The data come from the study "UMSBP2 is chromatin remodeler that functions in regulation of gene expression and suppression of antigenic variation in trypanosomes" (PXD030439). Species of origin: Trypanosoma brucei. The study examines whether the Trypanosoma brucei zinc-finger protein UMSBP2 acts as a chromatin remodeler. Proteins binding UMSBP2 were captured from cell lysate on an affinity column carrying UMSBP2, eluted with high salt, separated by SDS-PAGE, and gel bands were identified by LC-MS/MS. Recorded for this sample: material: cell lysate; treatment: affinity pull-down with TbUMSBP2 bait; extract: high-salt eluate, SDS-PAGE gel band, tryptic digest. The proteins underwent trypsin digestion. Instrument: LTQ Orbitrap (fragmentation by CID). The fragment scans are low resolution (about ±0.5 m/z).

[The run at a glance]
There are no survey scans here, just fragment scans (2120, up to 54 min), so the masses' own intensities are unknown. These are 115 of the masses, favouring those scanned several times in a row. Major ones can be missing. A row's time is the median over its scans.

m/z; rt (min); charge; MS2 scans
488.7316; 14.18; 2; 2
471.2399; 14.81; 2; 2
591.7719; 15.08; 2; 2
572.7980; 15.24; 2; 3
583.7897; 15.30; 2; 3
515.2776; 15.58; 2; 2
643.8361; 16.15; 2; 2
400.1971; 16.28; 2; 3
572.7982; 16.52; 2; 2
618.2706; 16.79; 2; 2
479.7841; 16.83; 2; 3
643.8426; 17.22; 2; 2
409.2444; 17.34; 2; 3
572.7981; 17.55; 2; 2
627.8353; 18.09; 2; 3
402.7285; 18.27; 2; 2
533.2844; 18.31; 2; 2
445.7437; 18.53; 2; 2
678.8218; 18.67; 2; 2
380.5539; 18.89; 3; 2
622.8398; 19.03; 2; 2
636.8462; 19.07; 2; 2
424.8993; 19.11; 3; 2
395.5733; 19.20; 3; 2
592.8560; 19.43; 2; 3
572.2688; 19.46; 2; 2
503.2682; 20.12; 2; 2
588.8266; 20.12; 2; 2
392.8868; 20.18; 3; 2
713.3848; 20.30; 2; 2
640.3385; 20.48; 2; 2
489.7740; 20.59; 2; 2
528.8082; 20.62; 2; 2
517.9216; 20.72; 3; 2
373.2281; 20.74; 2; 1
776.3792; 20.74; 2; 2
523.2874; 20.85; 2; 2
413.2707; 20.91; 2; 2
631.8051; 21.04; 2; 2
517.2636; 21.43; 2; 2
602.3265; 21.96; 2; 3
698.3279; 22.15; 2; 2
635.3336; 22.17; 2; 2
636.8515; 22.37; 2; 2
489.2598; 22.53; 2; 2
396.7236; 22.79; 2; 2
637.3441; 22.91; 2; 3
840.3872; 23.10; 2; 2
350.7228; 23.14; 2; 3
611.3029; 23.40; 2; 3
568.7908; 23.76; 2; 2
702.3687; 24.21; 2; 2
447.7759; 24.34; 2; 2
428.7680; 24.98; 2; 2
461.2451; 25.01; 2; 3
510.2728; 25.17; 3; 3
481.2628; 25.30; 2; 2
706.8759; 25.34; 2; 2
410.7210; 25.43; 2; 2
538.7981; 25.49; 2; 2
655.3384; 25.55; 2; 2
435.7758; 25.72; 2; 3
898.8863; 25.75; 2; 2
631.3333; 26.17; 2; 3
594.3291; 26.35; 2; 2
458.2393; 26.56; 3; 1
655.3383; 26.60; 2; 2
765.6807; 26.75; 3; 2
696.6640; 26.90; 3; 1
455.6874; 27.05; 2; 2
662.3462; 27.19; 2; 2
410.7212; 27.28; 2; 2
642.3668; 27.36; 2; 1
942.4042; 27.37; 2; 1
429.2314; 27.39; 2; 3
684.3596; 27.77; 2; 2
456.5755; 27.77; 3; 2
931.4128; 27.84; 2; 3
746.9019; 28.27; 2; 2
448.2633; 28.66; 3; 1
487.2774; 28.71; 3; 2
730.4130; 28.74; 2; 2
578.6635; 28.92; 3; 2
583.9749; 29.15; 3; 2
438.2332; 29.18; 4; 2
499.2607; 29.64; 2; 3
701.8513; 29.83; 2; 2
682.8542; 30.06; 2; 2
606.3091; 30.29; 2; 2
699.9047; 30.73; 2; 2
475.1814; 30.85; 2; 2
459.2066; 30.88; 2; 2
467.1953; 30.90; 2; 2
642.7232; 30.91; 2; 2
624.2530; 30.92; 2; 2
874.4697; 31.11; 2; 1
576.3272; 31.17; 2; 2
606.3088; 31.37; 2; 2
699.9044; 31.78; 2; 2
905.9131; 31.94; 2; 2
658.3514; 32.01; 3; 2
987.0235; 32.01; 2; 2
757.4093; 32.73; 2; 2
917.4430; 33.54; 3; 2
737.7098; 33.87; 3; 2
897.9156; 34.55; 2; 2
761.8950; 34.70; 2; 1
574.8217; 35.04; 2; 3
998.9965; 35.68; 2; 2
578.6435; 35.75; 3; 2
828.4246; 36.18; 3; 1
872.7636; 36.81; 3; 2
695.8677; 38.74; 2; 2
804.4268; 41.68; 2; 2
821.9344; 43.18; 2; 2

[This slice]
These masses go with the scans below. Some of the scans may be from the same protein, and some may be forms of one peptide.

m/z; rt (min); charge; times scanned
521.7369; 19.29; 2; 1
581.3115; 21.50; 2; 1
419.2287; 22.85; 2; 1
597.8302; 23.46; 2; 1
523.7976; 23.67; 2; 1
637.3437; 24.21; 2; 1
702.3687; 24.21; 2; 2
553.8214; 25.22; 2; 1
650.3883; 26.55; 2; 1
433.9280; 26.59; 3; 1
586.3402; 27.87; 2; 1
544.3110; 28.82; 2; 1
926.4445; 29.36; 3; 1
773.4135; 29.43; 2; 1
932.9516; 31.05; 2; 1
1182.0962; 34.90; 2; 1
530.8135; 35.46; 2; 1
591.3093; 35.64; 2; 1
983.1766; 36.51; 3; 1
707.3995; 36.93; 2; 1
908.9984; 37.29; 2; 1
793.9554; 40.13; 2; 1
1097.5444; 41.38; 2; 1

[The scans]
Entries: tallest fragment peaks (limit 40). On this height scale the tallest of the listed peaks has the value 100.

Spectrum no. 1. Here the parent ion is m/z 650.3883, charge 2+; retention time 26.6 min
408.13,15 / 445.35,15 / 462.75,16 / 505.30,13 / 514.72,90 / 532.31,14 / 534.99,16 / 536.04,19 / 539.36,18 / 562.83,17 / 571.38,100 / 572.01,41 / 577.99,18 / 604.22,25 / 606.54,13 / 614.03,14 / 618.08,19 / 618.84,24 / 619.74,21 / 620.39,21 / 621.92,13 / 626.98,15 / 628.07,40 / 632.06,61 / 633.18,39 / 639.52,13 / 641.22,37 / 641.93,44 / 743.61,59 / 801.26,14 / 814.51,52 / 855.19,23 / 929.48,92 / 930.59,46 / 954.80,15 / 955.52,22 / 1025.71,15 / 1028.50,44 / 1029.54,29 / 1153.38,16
Annotation: y4 = 445.35 | y7 = 743.61 | y8 = 814.51 | y9 = 929.48 | y10 = 1028.50 | y10++ = 514.72 | y11++ = 571.38 | b7 = 628.07 | b9 = 855.19 | p-H2O++ = 641.22 | y9 M+1 = 930.59 | y10 M+1 = 1029.54
Match: SAIVDAAQVVAKK
Conf.: 99%
Source protein: Arginine N-methyltransferase, putative (Tb10.70.3860, Q38BP3)

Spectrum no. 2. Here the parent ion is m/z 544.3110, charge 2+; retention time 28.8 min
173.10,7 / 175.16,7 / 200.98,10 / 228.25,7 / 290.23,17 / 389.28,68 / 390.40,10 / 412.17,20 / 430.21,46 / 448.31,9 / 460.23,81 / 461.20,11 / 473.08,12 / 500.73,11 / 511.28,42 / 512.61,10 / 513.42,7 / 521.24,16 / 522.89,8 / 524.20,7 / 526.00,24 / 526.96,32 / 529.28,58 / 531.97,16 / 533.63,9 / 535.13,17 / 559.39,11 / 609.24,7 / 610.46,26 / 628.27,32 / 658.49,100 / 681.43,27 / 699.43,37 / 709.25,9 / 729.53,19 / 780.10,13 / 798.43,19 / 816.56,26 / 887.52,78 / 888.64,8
Annotation: y1 = 175.16 | y2 = 290.23 | y3 = 389.28 | y4 = 460.23 | y5 = 559.39 | y6 = 658.49 | y7 = 729.53 | y8 = 816.56 | y9 = 887.52 | y10++ = 500.73 | b5 = 430.21 | b6 = 529.28 | b7 = 628.27 | b8 = 699.43 | b5-H2O = 412.17 | b6-H2O = 511.28 | b7-H2O = 610.46 | b8-H2O = 681.43 | a2 = 173.10 | b9 or y8-H2O = 798.43 | y3 M+1 = 390.40 | y4 M+1 = 461.20 | y9 M+1 = 888.64
Match: SLASAVVAVDR
Conf.: 99%
Source protein: Arginine N-methyltransferase, putative (Tb10.70.3860, Q38BP3)

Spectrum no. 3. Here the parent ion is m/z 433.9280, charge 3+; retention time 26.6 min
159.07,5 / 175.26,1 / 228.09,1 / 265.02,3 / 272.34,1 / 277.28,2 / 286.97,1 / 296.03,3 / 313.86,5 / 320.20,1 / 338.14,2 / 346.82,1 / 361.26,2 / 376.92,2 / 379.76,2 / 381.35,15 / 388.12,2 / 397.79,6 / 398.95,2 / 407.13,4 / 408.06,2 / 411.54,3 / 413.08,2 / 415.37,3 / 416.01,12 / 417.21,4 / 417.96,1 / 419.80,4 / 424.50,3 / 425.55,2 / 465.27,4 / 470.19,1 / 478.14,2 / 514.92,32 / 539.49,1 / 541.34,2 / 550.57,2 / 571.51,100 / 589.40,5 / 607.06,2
Annotation: y9++ = 465.27 | y10++ = 514.92 | y11++ = 571.51 | y11+++ = 381.35 | b2 = 159.07
Match: SAIVDAAQVVAKK
Conf.: 90%
Source protein: Arginine N-methyltransferase, putative (Tb10.70.3860, Q38BP3)

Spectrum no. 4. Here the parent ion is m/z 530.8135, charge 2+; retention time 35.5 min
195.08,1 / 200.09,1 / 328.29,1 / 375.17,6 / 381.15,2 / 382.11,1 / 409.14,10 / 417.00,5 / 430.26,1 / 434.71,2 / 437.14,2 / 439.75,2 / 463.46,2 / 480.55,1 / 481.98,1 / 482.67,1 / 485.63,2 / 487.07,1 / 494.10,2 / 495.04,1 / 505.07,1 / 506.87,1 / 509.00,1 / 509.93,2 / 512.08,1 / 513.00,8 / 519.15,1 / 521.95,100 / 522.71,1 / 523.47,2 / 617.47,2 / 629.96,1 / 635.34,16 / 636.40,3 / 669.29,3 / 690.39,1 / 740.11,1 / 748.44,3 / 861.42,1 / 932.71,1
Annotation: y3 = 375.17 | y5 = 635.34 | y6 = 748.44 | b4-NH3 = 409.14 | b6-NH3 = 669.29 | p-H2O++ = 521.95 | y5 M+1 = 636.40
Match: QALILFAER
Conf.: 99%
Source protein: Plastid-encoded RNA polymerase subunit alpha (Tb10.61.1040, Q387X6)

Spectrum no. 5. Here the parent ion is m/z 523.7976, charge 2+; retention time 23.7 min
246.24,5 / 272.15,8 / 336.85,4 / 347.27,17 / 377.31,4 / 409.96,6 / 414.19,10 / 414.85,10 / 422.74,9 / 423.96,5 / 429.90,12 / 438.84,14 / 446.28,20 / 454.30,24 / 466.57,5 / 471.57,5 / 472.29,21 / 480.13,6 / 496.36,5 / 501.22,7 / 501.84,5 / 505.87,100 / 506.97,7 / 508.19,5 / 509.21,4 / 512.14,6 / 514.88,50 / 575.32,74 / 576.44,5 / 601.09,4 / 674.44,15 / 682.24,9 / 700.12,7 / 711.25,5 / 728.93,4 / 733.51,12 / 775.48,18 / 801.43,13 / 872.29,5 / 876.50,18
Annotation: y2 = 246.24 | y3 = 347.27 | y4 = 446.28 | y5 = 575.32 | y6 = 674.44 | y7 = 775.48 | y8 = 876.50 | y8++ = 438.84 | b3 = 272.15 | b5 = 472.29 | b8 = 801.43 | y8-H2O++ = 429.90 | b5-H2O = 454.30 | p-H2O++ = 514.88 | y5 M+1 = 576.44
Match: GITTVEVTAR
Conf.: 99%
Source protein: Arginine N-methyltransferase, putative (Tb10.70.3860, Q38BP3)

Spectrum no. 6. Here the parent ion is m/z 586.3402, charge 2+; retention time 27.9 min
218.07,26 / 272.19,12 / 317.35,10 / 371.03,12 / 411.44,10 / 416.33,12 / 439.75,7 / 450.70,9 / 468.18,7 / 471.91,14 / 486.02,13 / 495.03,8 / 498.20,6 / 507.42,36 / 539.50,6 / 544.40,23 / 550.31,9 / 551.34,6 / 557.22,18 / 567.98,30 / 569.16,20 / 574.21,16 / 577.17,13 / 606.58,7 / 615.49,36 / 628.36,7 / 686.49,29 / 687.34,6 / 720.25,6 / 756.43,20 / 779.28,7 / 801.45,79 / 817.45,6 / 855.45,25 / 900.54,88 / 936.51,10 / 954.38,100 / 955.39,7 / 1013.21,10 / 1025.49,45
Compared with scan 1, the neutral mass is about 128.10 Da lighter. Recurring here: scan 1's b7 and b9. Moved by the same mass: scan 1's y4 to 317.35 (y3 here), y7 to 615.49 (y6 here), y8 to 686.49 (y7 here), y9 to 801.45 (y8 here), y10 to 900.54 (y9 here).
Annotation: y2 = 218.07 | y3 = 317.35 | y4 = 416.33 | y5 = 544.40 | y6 = 615.49 | y7 = 686.49 | y8 = 801.45 | y9 = 900.54 | y9++ = 450.70 | y10++ = 507.42 | b3 = 272.19 | b4 = 371.03 | b5 = 486.02 | b6 = 557.22 | b7 = 628.36 | b8 = 756.43 | b9 = 855.45 | b10 = 954.38 | b11 = 1025.49 | b5-H2O = 468.18 | b6-H2O = 539.50 | b10-H2O = 936.51 | p-H2O++ = 577.17 | y7 M+1 = 687.34 | b10 M+1 = 955.39
Match: SAIVDAAQVVAK
Conf.: 99%
Source protein: Arginine N-methyltransferase, putative (Tb10.70.3860, Q38BP3)

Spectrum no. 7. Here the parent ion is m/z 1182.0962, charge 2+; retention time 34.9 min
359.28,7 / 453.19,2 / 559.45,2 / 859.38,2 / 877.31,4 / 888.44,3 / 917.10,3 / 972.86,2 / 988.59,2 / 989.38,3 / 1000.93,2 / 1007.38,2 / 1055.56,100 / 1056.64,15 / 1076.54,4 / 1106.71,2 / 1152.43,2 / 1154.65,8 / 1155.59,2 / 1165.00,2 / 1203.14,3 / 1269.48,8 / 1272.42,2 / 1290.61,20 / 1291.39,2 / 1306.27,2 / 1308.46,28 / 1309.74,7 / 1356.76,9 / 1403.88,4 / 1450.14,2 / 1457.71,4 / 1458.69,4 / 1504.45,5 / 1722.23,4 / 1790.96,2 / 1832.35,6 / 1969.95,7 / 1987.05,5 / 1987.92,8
Annotation: y3 = 359.28 | y5 = 559.45 | y8 = 859.38 | y10 = 1055.56 | y11 = 1154.65 | y12 = 1269.48 | y13 = 1356.76 | y14 = 1457.71 | b9 = 1007.38 | b12 = 1308.46 | b8-H2O = 888.44 | b9-H2O = 989.38 | b10-H2O = 1076.54 | b12-H2O = 1290.61 | b19-H2O = 1987.05 | b19-NH3 = 1987.92 | y10 M+1 = 1056.64 | y11 M+1 = 1155.59 | y14 M+1 = 1458.69
Match: DLSVVQTYTSDVPVNDASISPR
Conf.: 90%
Source protein: Eukaryotic translation initiation factor 3 subunit I (Tb11.01.1370, Q383W8)

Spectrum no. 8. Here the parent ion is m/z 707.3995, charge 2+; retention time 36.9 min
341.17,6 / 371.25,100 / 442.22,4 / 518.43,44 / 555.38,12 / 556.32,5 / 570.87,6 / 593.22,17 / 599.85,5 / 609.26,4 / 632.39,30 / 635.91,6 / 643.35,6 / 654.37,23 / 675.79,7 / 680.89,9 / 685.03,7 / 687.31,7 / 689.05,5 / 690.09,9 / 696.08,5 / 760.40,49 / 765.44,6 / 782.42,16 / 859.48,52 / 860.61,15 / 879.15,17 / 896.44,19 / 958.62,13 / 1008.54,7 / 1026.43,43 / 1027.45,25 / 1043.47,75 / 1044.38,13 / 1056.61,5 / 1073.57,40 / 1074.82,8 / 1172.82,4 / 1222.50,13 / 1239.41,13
Annotation: y3 = 371.25 | y4 = 518.43 | y5 = 632.39 | y6 = 760.40 | y7 = 859.48 | y8 = 958.62 | y9 = 1073.57 | y11++ = 643.35 | b4 = 341.17 | b6 = 555.38 | b7 = 654.37 | b8 = 782.42 | b9 = 896.44 | b10 = 1043.47 | y9-NH3 = 1056.61 | b8-NH3 = 765.44 | b6 M+1 = 556.32 | y7 M+1 = 860.61 | b10 M+1 = 1044.38
Match: GALVDVVQNFPVR
Conf.: 99%
Source protein: Arginine N-methyltransferase, putative (Tb10.70.3860, Q38BP3)

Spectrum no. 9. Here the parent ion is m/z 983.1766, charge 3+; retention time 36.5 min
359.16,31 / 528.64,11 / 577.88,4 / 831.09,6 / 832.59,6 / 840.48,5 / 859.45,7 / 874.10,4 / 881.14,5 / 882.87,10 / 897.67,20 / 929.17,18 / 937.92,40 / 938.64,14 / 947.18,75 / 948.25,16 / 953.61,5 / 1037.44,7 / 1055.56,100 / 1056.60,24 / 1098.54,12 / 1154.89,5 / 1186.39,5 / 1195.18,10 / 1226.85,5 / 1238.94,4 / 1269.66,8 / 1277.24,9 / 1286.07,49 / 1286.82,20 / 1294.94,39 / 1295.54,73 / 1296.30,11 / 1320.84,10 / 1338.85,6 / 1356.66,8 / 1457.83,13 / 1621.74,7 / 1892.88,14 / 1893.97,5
Against scan 7, the neutral mass is about 584.33 Da heavier. Recurring here: that scan's y3, y8, y10, y12, y13 and y14. Moved by the same mass: scan 7's b12 to 1892.88 (b17 here).
Annotation: y3 = 359.16 | y8 = 859.45 | y10 = 1055.56 | y10++ = 528.64 | y11++ = 577.88 | y12 = 1269.66 | y13 = 1356.66 | y14 = 1457.83 | b10 = 1098.54 | b11 = 1226.85 | b16++ = 897.67 | b17 = 1892.88 | b17++ = 947.18 | b22++ = 1195.18 | b23++ = 1238.94 | b24++ = 1295.54 | b25++ = 1338.85 | y10-H2O = 1037.44 | b15-H2O++ = 831.09 | b17-H2O++ = 937.92 | b24-H2O++ = 1286.07 | y10 M+1 = 1056.60 | b17 M+1 = 1893.97
Match: LLDSRDLSVVQTYTSDVPVNDASISPR
Conf.: 90%
Source protein: Eukaryotic translation initiation factor 3 subunit I (Tb11.01.1370, Q383W8)

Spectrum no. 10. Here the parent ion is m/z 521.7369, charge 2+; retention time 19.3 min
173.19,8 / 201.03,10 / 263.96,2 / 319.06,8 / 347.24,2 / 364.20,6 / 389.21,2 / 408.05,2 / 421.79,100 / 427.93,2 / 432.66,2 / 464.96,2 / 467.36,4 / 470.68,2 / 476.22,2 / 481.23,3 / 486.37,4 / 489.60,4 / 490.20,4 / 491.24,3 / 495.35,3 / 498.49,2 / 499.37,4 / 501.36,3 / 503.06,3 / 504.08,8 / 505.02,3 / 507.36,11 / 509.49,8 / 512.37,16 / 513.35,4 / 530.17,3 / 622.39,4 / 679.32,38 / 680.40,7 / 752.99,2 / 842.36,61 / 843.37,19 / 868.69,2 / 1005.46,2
Annotation: y3 = 347.24 | y4 = 507.36 | y5 = 622.39 | y6 = 679.32 | y7 = 842.36 | y7++ = 421.79 | b2 = 201.03 | b3 = 364.20 | y4-NH3 = 490.20 | a2 = 173.19 | p-H2O++ = 512.37 | y6 M+1 = 680.40 | y7 M+1 = 843.37
Match: SLYGDC(+57.02)TAR
Conf.: 99%
Source protein: Arginine N-methyltransferase, putative (Tb10.70.3860, Q38BP3)

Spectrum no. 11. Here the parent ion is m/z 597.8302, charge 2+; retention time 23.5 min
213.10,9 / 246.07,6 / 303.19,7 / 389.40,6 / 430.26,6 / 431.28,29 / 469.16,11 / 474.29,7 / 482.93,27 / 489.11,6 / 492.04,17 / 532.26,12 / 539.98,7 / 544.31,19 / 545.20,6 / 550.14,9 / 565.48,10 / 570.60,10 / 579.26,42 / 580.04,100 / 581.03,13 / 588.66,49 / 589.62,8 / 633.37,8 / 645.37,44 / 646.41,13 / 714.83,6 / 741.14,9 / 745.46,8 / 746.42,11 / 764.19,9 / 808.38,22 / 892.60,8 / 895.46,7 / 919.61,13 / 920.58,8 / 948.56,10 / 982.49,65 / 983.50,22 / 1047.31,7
Annotation: y2 = 303.19 | y3 = 431.28 | y4 = 544.31 | y5 = 645.37 | y6 = 808.38 | y7 = 895.46 | y8 = 982.49 | y8++ = 492.04 | b2 = 213.10 | b5 = 550.14 | b7 = 764.19 | b8 = 892.60 | y8-H2O++ = 482.93 | b5-H2O = 532.26 | b6-H2O = 633.37 | b7-H2O = 746.42 | p-H2O++ = 588.66 | y4 M+1 = 545.20 | y5 M+1 = 646.41 | y8 M+1 = 983.50
Match: IVSSYTLQQR
Conf.: 99%
Source protein: RESC1/2 CYTH-like domain-containing protein (Tb07.22O10.680, Q57XL7)

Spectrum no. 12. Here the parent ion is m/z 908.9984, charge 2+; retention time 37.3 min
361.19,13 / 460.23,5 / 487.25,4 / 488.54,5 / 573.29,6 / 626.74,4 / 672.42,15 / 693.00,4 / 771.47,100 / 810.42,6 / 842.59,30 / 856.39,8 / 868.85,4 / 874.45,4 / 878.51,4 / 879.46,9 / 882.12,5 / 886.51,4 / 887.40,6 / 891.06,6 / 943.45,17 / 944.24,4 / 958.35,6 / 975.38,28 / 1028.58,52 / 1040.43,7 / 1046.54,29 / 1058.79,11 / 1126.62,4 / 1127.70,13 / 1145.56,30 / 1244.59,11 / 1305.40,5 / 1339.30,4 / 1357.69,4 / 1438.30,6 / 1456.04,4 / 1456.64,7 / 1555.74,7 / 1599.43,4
Annotation: y3 = 361.19 | y7 = 771.47 | y8 = 842.59 | y9 = 943.45 | y11 = 1145.56 | y12 = 1244.59 | b5 = 573.29 | b6 = 672.42 | b8 = 874.45 | b9 = 975.38 | b10 = 1046.54 | b14 = 1456.64 | b15 = 1555.74 | y10-H2O = 1040.43 | b8-H2O = 856.39 | b9-NH3 = 958.35 | b10-H2O = 1028.58 | b11-NH3 = 1126.62
Match: AFQLLVSDTAPDVVVSR
Conf.: 99%
Source protein: RESC1/2 CYTH-like domain-containing protein (Tb07.22O10.680, Q57XL7)

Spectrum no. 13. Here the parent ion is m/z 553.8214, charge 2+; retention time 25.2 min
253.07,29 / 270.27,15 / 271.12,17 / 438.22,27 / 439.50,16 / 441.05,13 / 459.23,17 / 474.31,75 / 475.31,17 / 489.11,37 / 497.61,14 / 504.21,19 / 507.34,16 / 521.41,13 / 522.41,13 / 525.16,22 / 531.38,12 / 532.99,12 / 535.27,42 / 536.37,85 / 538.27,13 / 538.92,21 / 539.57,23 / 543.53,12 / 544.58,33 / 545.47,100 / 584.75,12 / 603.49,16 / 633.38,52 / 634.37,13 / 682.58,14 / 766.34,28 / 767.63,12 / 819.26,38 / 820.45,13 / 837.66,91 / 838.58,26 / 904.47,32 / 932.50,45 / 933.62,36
Annotation: y4 = 474.31 | y5 = 603.49 | y6 = 766.34 | y7 = 837.66 | y8++ = 497.61 | b2 = 270.27 | b4 = 504.21 | b5 = 633.38 | b7 = 819.26 | b8 = 932.50 | y2-NH3 = 271.12 | b2-NH3 = 253.07 | p-H2O++ = 544.58 | y4 M+1 = 475.31 | b5 M+1 = 634.37 | b7 M+1 = 820.45 | y7 M+1 = 838.58
Match: LRAYESVLR
Conf.: 99%
Source protein: Arginine N-methyltransferase, putative (Tb10.70.3860, Q38BP3)

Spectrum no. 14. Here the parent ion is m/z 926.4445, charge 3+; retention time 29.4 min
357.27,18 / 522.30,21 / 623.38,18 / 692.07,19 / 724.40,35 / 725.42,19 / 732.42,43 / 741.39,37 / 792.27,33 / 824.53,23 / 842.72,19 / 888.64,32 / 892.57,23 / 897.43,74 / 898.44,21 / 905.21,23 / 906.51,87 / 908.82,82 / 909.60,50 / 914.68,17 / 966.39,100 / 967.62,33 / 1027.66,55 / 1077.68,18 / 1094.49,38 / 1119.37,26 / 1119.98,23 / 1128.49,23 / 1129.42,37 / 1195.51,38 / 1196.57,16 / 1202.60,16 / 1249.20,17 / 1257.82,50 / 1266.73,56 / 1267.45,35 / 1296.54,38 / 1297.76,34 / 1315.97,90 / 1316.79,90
Annotation: y4 = 522.30 | y5 = 623.38 | y6 = 724.40 | y9 = 966.39 | y10 = 1094.49 | y11 = 1195.51 | y12 = 1296.54 | b13 = 1267.45 | b14++ = 692.07 | b15++ = 741.39 | b16++ = 792.27 | b17++ = 842.72 | b18++ = 906.51 | b21++ = 1027.66 | b22++ = 1077.68 | b25++ = 1266.73 | b26++ = 1315.97 | b15-H2O++ = 732.42 | b18-H2O++ = 897.43 | b23-H2O++ or y22-H2O++ = 1119.37 | y22++ or b23++ = 1128.49 | y6 M+1 = 725.42 | y11 M+1 = 1196.57
Match: GDHVIIGGGM(+15.99)DAQDVTTQGGQTTFEVK
Conf.: 98%
Source protein: Eukaryotic translation initiation factor 3 subunit I (Tb11.01.1370, Q383W8)

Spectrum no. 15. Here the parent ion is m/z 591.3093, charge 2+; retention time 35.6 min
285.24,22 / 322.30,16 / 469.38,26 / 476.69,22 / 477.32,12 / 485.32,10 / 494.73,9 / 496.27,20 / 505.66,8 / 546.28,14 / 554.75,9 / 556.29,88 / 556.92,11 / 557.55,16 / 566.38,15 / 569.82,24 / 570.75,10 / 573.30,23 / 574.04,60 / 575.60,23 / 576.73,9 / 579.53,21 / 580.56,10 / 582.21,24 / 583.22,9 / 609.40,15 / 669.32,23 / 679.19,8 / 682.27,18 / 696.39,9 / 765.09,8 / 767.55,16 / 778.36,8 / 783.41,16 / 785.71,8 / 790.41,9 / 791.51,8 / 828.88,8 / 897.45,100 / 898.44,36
Annotation: y2 = 322.30 | y3 = 469.38 | y4 = 556.29 | y5 = 669.32 | y6 = 783.41 | y7 = 897.45 | y8++ = 505.66 | b3 = 285.24 | b5-NH3 = 496.27 | b6-NH3 = 609.40 | b7-NH3 = 696.39 | p-H2O++ = 582.21 | y7 M+1 = 898.44
Match: NGLNNISFFR
Conf.: 99%
Source protein: Arginine N-methyltransferase, putative (Tb10.70.3860, Q38BP3)

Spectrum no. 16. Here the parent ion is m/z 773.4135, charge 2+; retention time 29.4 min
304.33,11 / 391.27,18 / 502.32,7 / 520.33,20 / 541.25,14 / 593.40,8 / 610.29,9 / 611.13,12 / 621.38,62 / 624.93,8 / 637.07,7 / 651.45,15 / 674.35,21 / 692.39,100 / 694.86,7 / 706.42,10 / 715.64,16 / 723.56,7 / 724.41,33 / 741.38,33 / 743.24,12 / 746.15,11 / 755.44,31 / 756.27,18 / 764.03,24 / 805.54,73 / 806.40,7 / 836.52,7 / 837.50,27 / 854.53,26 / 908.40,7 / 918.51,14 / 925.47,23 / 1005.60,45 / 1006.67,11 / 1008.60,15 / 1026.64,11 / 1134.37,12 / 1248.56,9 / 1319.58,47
Annotation: y2 = 304.33 | y3 = 391.27 | y4 = 520.33 | y5 = 621.38 | y6 = 692.39 | y7 = 805.54 | y8 = 918.51 | y9 = 1005.60 | y10 = 1134.37 | y11 = 1248.56 | y11++ = 624.93 | y12 = 1319.58 | b5 = 541.25 | b7 = 741.38 | b8 = 854.53 | b9 = 925.47 | b10 = 1026.64 | y4-H2O = 502.32 | y6-H2O = 674.35 | y12-H2O++ = 651.45 | b6-H2O = 610.29 | b7-H2O = 723.56 | b7-NH3 = 724.41 | b8-H2O = 836.52 | b8-NH3 = 837.50 | b9-NH3 = 908.40 | b10-H2O = 1008.60 | y7 M+1 = 806.40 | y9 M+1 = 1006.67
Match: IIANESLLATESER
Conf.: 99%
Source protein: Arginine N-methyltransferase, putative (Tb10.70.3860, Q38BP3)

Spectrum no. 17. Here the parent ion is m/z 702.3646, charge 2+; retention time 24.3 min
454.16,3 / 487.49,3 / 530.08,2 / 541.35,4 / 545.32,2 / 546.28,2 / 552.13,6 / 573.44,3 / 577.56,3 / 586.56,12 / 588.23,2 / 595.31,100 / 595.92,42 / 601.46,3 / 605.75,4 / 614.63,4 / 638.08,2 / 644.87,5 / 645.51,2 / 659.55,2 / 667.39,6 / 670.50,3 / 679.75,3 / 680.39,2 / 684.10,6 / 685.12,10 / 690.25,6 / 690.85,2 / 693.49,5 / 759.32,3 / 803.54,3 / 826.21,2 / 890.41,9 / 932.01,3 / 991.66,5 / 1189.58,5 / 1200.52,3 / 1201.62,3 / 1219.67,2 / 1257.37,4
Annotation: y4 = 454.16 | y5 = 541.35 | y7 = 803.54 | y8 = 890.41 | y9 = 991.66 | y11 = 1189.58 | y11++ = 595.31 | y12++ = 644.87 | y11-H2O++ = 586.56 | p-H2O++ = 693.49
Match: DVPTTSVYSGHLK
Conf.: 95%
Source protein: Plastid-encoded RNA polymerase subunit alpha (Tb10.61.1040, Q387X6)

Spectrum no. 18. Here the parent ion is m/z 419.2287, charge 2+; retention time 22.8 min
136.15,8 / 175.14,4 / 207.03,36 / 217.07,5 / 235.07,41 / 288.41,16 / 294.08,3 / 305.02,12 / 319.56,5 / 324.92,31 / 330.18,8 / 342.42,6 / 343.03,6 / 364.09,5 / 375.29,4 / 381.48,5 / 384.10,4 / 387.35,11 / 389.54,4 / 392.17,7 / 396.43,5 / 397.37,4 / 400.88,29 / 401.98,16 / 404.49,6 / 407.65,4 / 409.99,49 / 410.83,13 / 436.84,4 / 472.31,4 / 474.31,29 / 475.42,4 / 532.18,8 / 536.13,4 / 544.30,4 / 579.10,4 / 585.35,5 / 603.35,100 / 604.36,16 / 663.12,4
Against scan 13, the neutral mass is about 269.19 Da lighter. The peaks in common include scan 13's y4 and y5. Shifted by that mass: that scan's b4 to 235.07 (b2 here), b5 to 364.09 (b3 here).
Annotation: y1 = 175.14 | y3 = 387.35 | y4 = 474.31 | y5 = 603.35 | b2 = 235.07 | b3 = 364.09 | y5-H2O = 585.35 | b2-H2O = 217.07 | b5-H2O = 532.18 | a2 = 207.03 | p-H2O++ = 409.99 | immonium Y = 136.15 | y4 M+1 = 475.42 | y5 M+1 = 604.36
Match: AYESVLR
Conf.: 99%
Source protein: Arginine N-methyltransferase, putative (Tb10.70.3860, Q38BP3)

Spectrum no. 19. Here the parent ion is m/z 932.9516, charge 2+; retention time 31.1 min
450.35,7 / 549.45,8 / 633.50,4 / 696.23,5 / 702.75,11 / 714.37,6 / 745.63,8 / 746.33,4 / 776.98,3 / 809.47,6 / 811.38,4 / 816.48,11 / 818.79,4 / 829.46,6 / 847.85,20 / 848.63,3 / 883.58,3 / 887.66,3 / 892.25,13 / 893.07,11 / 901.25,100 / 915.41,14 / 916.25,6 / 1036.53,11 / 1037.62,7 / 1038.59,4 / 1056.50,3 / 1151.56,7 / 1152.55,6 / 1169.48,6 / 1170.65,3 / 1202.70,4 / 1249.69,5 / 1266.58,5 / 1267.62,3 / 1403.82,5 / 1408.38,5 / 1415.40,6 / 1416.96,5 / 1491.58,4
Annotation: y4 = 450.35 | y5 = 549.45 | y7 = 809.47 | y9 = 1036.53 | y11 = 1266.58 | y12 = 1403.82 | y12++ = 702.75 | y15++ = 847.85 | b7 = 714.37 | b8 = 829.46 | b10 = 1056.50 | b11 = 1169.48 | y11-NH3 = 1249.69 | b8-H2O = 811.38 | a9 = 915.41 | y9 M+1 = 1037.62 | b11 M+1 = 1170.65 | y11 M+1 = 1267.62
Match: AVGFSHDDNLLM(+15.99)VSTSR
Conf.: 99%
Source protein: Eukaryotic translation initiation factor 3 subunit I (Tb11.01.1370, Q383W8)

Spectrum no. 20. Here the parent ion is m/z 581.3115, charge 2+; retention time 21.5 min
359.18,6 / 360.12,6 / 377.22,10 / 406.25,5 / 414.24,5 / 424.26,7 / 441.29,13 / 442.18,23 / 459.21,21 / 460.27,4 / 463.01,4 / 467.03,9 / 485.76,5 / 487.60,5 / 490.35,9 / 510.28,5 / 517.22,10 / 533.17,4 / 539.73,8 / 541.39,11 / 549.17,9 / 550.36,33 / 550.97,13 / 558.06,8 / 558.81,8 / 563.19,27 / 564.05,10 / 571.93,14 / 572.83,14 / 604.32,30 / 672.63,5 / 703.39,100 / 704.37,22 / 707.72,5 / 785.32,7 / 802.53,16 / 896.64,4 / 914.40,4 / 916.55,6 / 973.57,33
Annotation: y3 = 377.22 | y4 = 490.35 | y5 = 604.32 | y6 = 703.39 | y7 = 802.53 | y8 = 916.55 | y9 = 973.57 | b5 = 459.21 | b8 = 785.32 | b9 = 914.40 | y3-H2O = 359.18 | b5-H2O = 441.29 | b5-NH3 = 442.18 | b5 M+1 = 460.27 | y6 M+1 = 704.37
Match: TSGNVVNIETK
Conf.: 99%
Source protein: Arginine N-methyltransferase, putative (Tb10.70.3860, Q38BP3)

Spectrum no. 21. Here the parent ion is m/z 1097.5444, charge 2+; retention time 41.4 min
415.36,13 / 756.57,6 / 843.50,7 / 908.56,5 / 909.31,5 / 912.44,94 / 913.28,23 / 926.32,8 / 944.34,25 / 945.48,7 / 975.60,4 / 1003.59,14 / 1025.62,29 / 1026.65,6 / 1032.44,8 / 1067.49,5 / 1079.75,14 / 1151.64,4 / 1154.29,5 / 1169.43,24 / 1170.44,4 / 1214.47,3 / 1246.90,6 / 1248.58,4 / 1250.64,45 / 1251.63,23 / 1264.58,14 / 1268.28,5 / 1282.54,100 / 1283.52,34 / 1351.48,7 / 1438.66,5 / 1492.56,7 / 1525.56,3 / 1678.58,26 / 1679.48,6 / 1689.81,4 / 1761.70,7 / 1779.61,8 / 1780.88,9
Annotation: y4 = 415.36 | y8 = 912.44 | y9 = 1025.62 | y12 = 1250.64 | y14 = 1438.66 | y15 = 1525.56 | b7 = 843.50 | b8 = 944.34 | b11 = 1169.43 | b12 = 1282.54 | b14 = 1492.56 | b15 = 1678.58 | b16 = 1779.61 | b18++ = 1003.59 | b19++ = 1032.44 | b8-H2O = 926.32 | b11-H2O = 1151.64 | b12-H2O = 1264.58 | b16-H2O = 1761.70 | y8 M+1 = 913.28 | b8 M+1 = 945.48 | y9 M+1 = 1026.65 | b11 M+1 = 1170.44 | y12 M+1 = 1251.63 | b12 M+1 = 1283.52 | b15 M+1 = 1679.48
Match: FDDKYSSTPGAIPLWTPEGI
Conf.: 99%
Source protein: Eukaryotic translation initiation factor 3 subunit I (Tb11.01.1370, Q383W8)

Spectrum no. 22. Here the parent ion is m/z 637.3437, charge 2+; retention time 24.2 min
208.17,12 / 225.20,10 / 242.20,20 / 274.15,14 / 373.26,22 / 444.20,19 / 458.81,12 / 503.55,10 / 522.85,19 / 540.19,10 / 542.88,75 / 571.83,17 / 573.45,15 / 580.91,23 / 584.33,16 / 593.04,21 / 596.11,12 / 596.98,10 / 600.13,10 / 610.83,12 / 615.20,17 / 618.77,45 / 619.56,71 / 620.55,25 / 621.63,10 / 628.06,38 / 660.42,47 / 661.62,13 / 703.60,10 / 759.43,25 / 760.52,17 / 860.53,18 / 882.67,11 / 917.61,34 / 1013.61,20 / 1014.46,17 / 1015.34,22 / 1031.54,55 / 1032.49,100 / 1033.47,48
Annotation: no assignments
Match: no reliable match

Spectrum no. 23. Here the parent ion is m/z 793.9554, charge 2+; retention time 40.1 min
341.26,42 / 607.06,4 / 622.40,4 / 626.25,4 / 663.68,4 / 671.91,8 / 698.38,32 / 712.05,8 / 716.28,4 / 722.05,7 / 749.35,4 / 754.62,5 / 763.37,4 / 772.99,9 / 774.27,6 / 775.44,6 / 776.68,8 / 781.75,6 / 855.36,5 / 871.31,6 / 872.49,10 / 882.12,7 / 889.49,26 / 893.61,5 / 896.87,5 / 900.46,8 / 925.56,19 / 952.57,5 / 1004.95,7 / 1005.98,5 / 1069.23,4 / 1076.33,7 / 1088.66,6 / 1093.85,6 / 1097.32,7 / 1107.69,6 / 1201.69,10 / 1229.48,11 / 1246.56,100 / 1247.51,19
Annotation: y3 = 341.26 | y6 = 698.38 | y8 = 925.56 | y9 = 1088.66 | y10 = 1201.69 | b8 = 889.49 | b11 = 1246.56 | b8-NH3 = 872.49 | b11 M+1 = 1247.51
Match: SAVQLYNLPFLPPK
Conf.: 90%
Source protein: Eukaryotic translation initiation factor 3 subunit I (Tb11.01.1370, Q383W8)

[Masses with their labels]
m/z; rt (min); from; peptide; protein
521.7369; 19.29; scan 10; SLYGDC(+57.02)TAR; Arginine N-methyltransferase, putative (Q38BP3)
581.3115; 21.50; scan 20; TSGNVVNIETK; Arginine N-methyltransferase, putative (Q38BP3)
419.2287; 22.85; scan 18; AYESVLR; Arginine N-methyltransferase, putative (Q38BP3)
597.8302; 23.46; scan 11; IVSSYTLQQR; Tb07.22O10.680
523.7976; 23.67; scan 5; GITTVEVTAR; Arginine N-methyltransferase, putative (Q38BP3)
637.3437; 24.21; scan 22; unassigned; -
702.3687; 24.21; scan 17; DVPTTSVYSGHLK; Plastid-encoded RNA polymerase subunit alpha (Q387X6)
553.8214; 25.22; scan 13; LRAYESVLR; Arginine N-methyltransferase, putative (Q38BP3)
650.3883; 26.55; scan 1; SAIVDAAQVVAKK; Arginine N-methyltransferase, putative (Q38BP3)
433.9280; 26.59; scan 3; SAIVDAAQVVAKK; Arginine N-methyltransferase, putative (Q38BP3)
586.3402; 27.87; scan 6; SAIVDAAQVVAK; Arginine N-methyltransferase, putative (Q38BP3)
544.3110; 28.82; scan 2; SLASAVVAVDR; Arginine N-methyltransferase, putative (Q38BP3)
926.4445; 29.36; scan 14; GDHVIIGGGM(+15.99)DAQDVTTQGGQTTFEVK; Eukaryotic translation initiation factor 3 subunit I (Q383W8)
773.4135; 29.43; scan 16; IIANESLLATESER; Arginine N-methyltransferase, putative (Q38BP3)
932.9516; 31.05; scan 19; AVGFSHDDNLLM(+15.99)VSTSR; Eukaryotic translation initiation factor 3 subunit I (Q383W8)
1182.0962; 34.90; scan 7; DLSVVQTYTSDVPVNDASISPR; Eukaryotic translation initiation factor 3 subunit I (Q383W8)
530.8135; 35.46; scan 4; QALILFAER; Plastid-encoded RNA polymerase subunit alpha (Q387X6)
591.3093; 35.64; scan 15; NGLNNISFFR; Arginine N-methyltransferase, putative (Q38BP3)
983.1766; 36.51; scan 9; LLDSRDLSVVQTYTSDVPVNDASISPR; Eukaryotic translation initiation factor 3 subunit I (Q383W8)
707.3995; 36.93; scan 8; GALVDVVQNFPVR; Arginine N-methyltransferase, putative (Q38BP3)
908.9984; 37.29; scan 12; AFQLLVSDTAPDVVVSR; Tb07.22O10.680
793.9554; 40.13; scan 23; SAVQLYNLPFLPPK; Eukaryotic translation initiation factor 3 subunit I (Q383W8)
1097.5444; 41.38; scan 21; FDDKYSSTPGAIPLWTPEGI; Eukaryotic translation initiation factor 3 subunit I (Q383W8)

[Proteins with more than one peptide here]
- Scans 1, 2, 3, 5, 6, 8, 10, 13, 15, 16, 18 and 20: 11 peptides of Arginine N-methyltransferase, putative (Tb10.70.3860, Q38BP3). These scans cover residues 89-102, 108-116, 130-138, 162-208 and 406-426 of its 434 residues.
- Scans 4 and 17: 2 peptides of Plastid-encoded RNA polymerase subunit alpha (Tb10.61.1040, Q387X6). These scans cover residues 143-155 and 304-312 of its 337 residues.
- Scans 7, 9, 14, 19, 21 and 23: 6 peptides of Eukaryotic translation initiation factor 3 subunit I (Tb11.01.1370, Q383W8). These scans cover residues 99-115, 121-134, 224-277 and 323-342 of its 342 residues.
- Scans 11 and 12: 2 peptides of RESC1/2 CYTH-like domain-containing protein (Tb07.22O10.680, Q57XL7). These scans cover residues 156-172 and 243-252 of its 473 residues.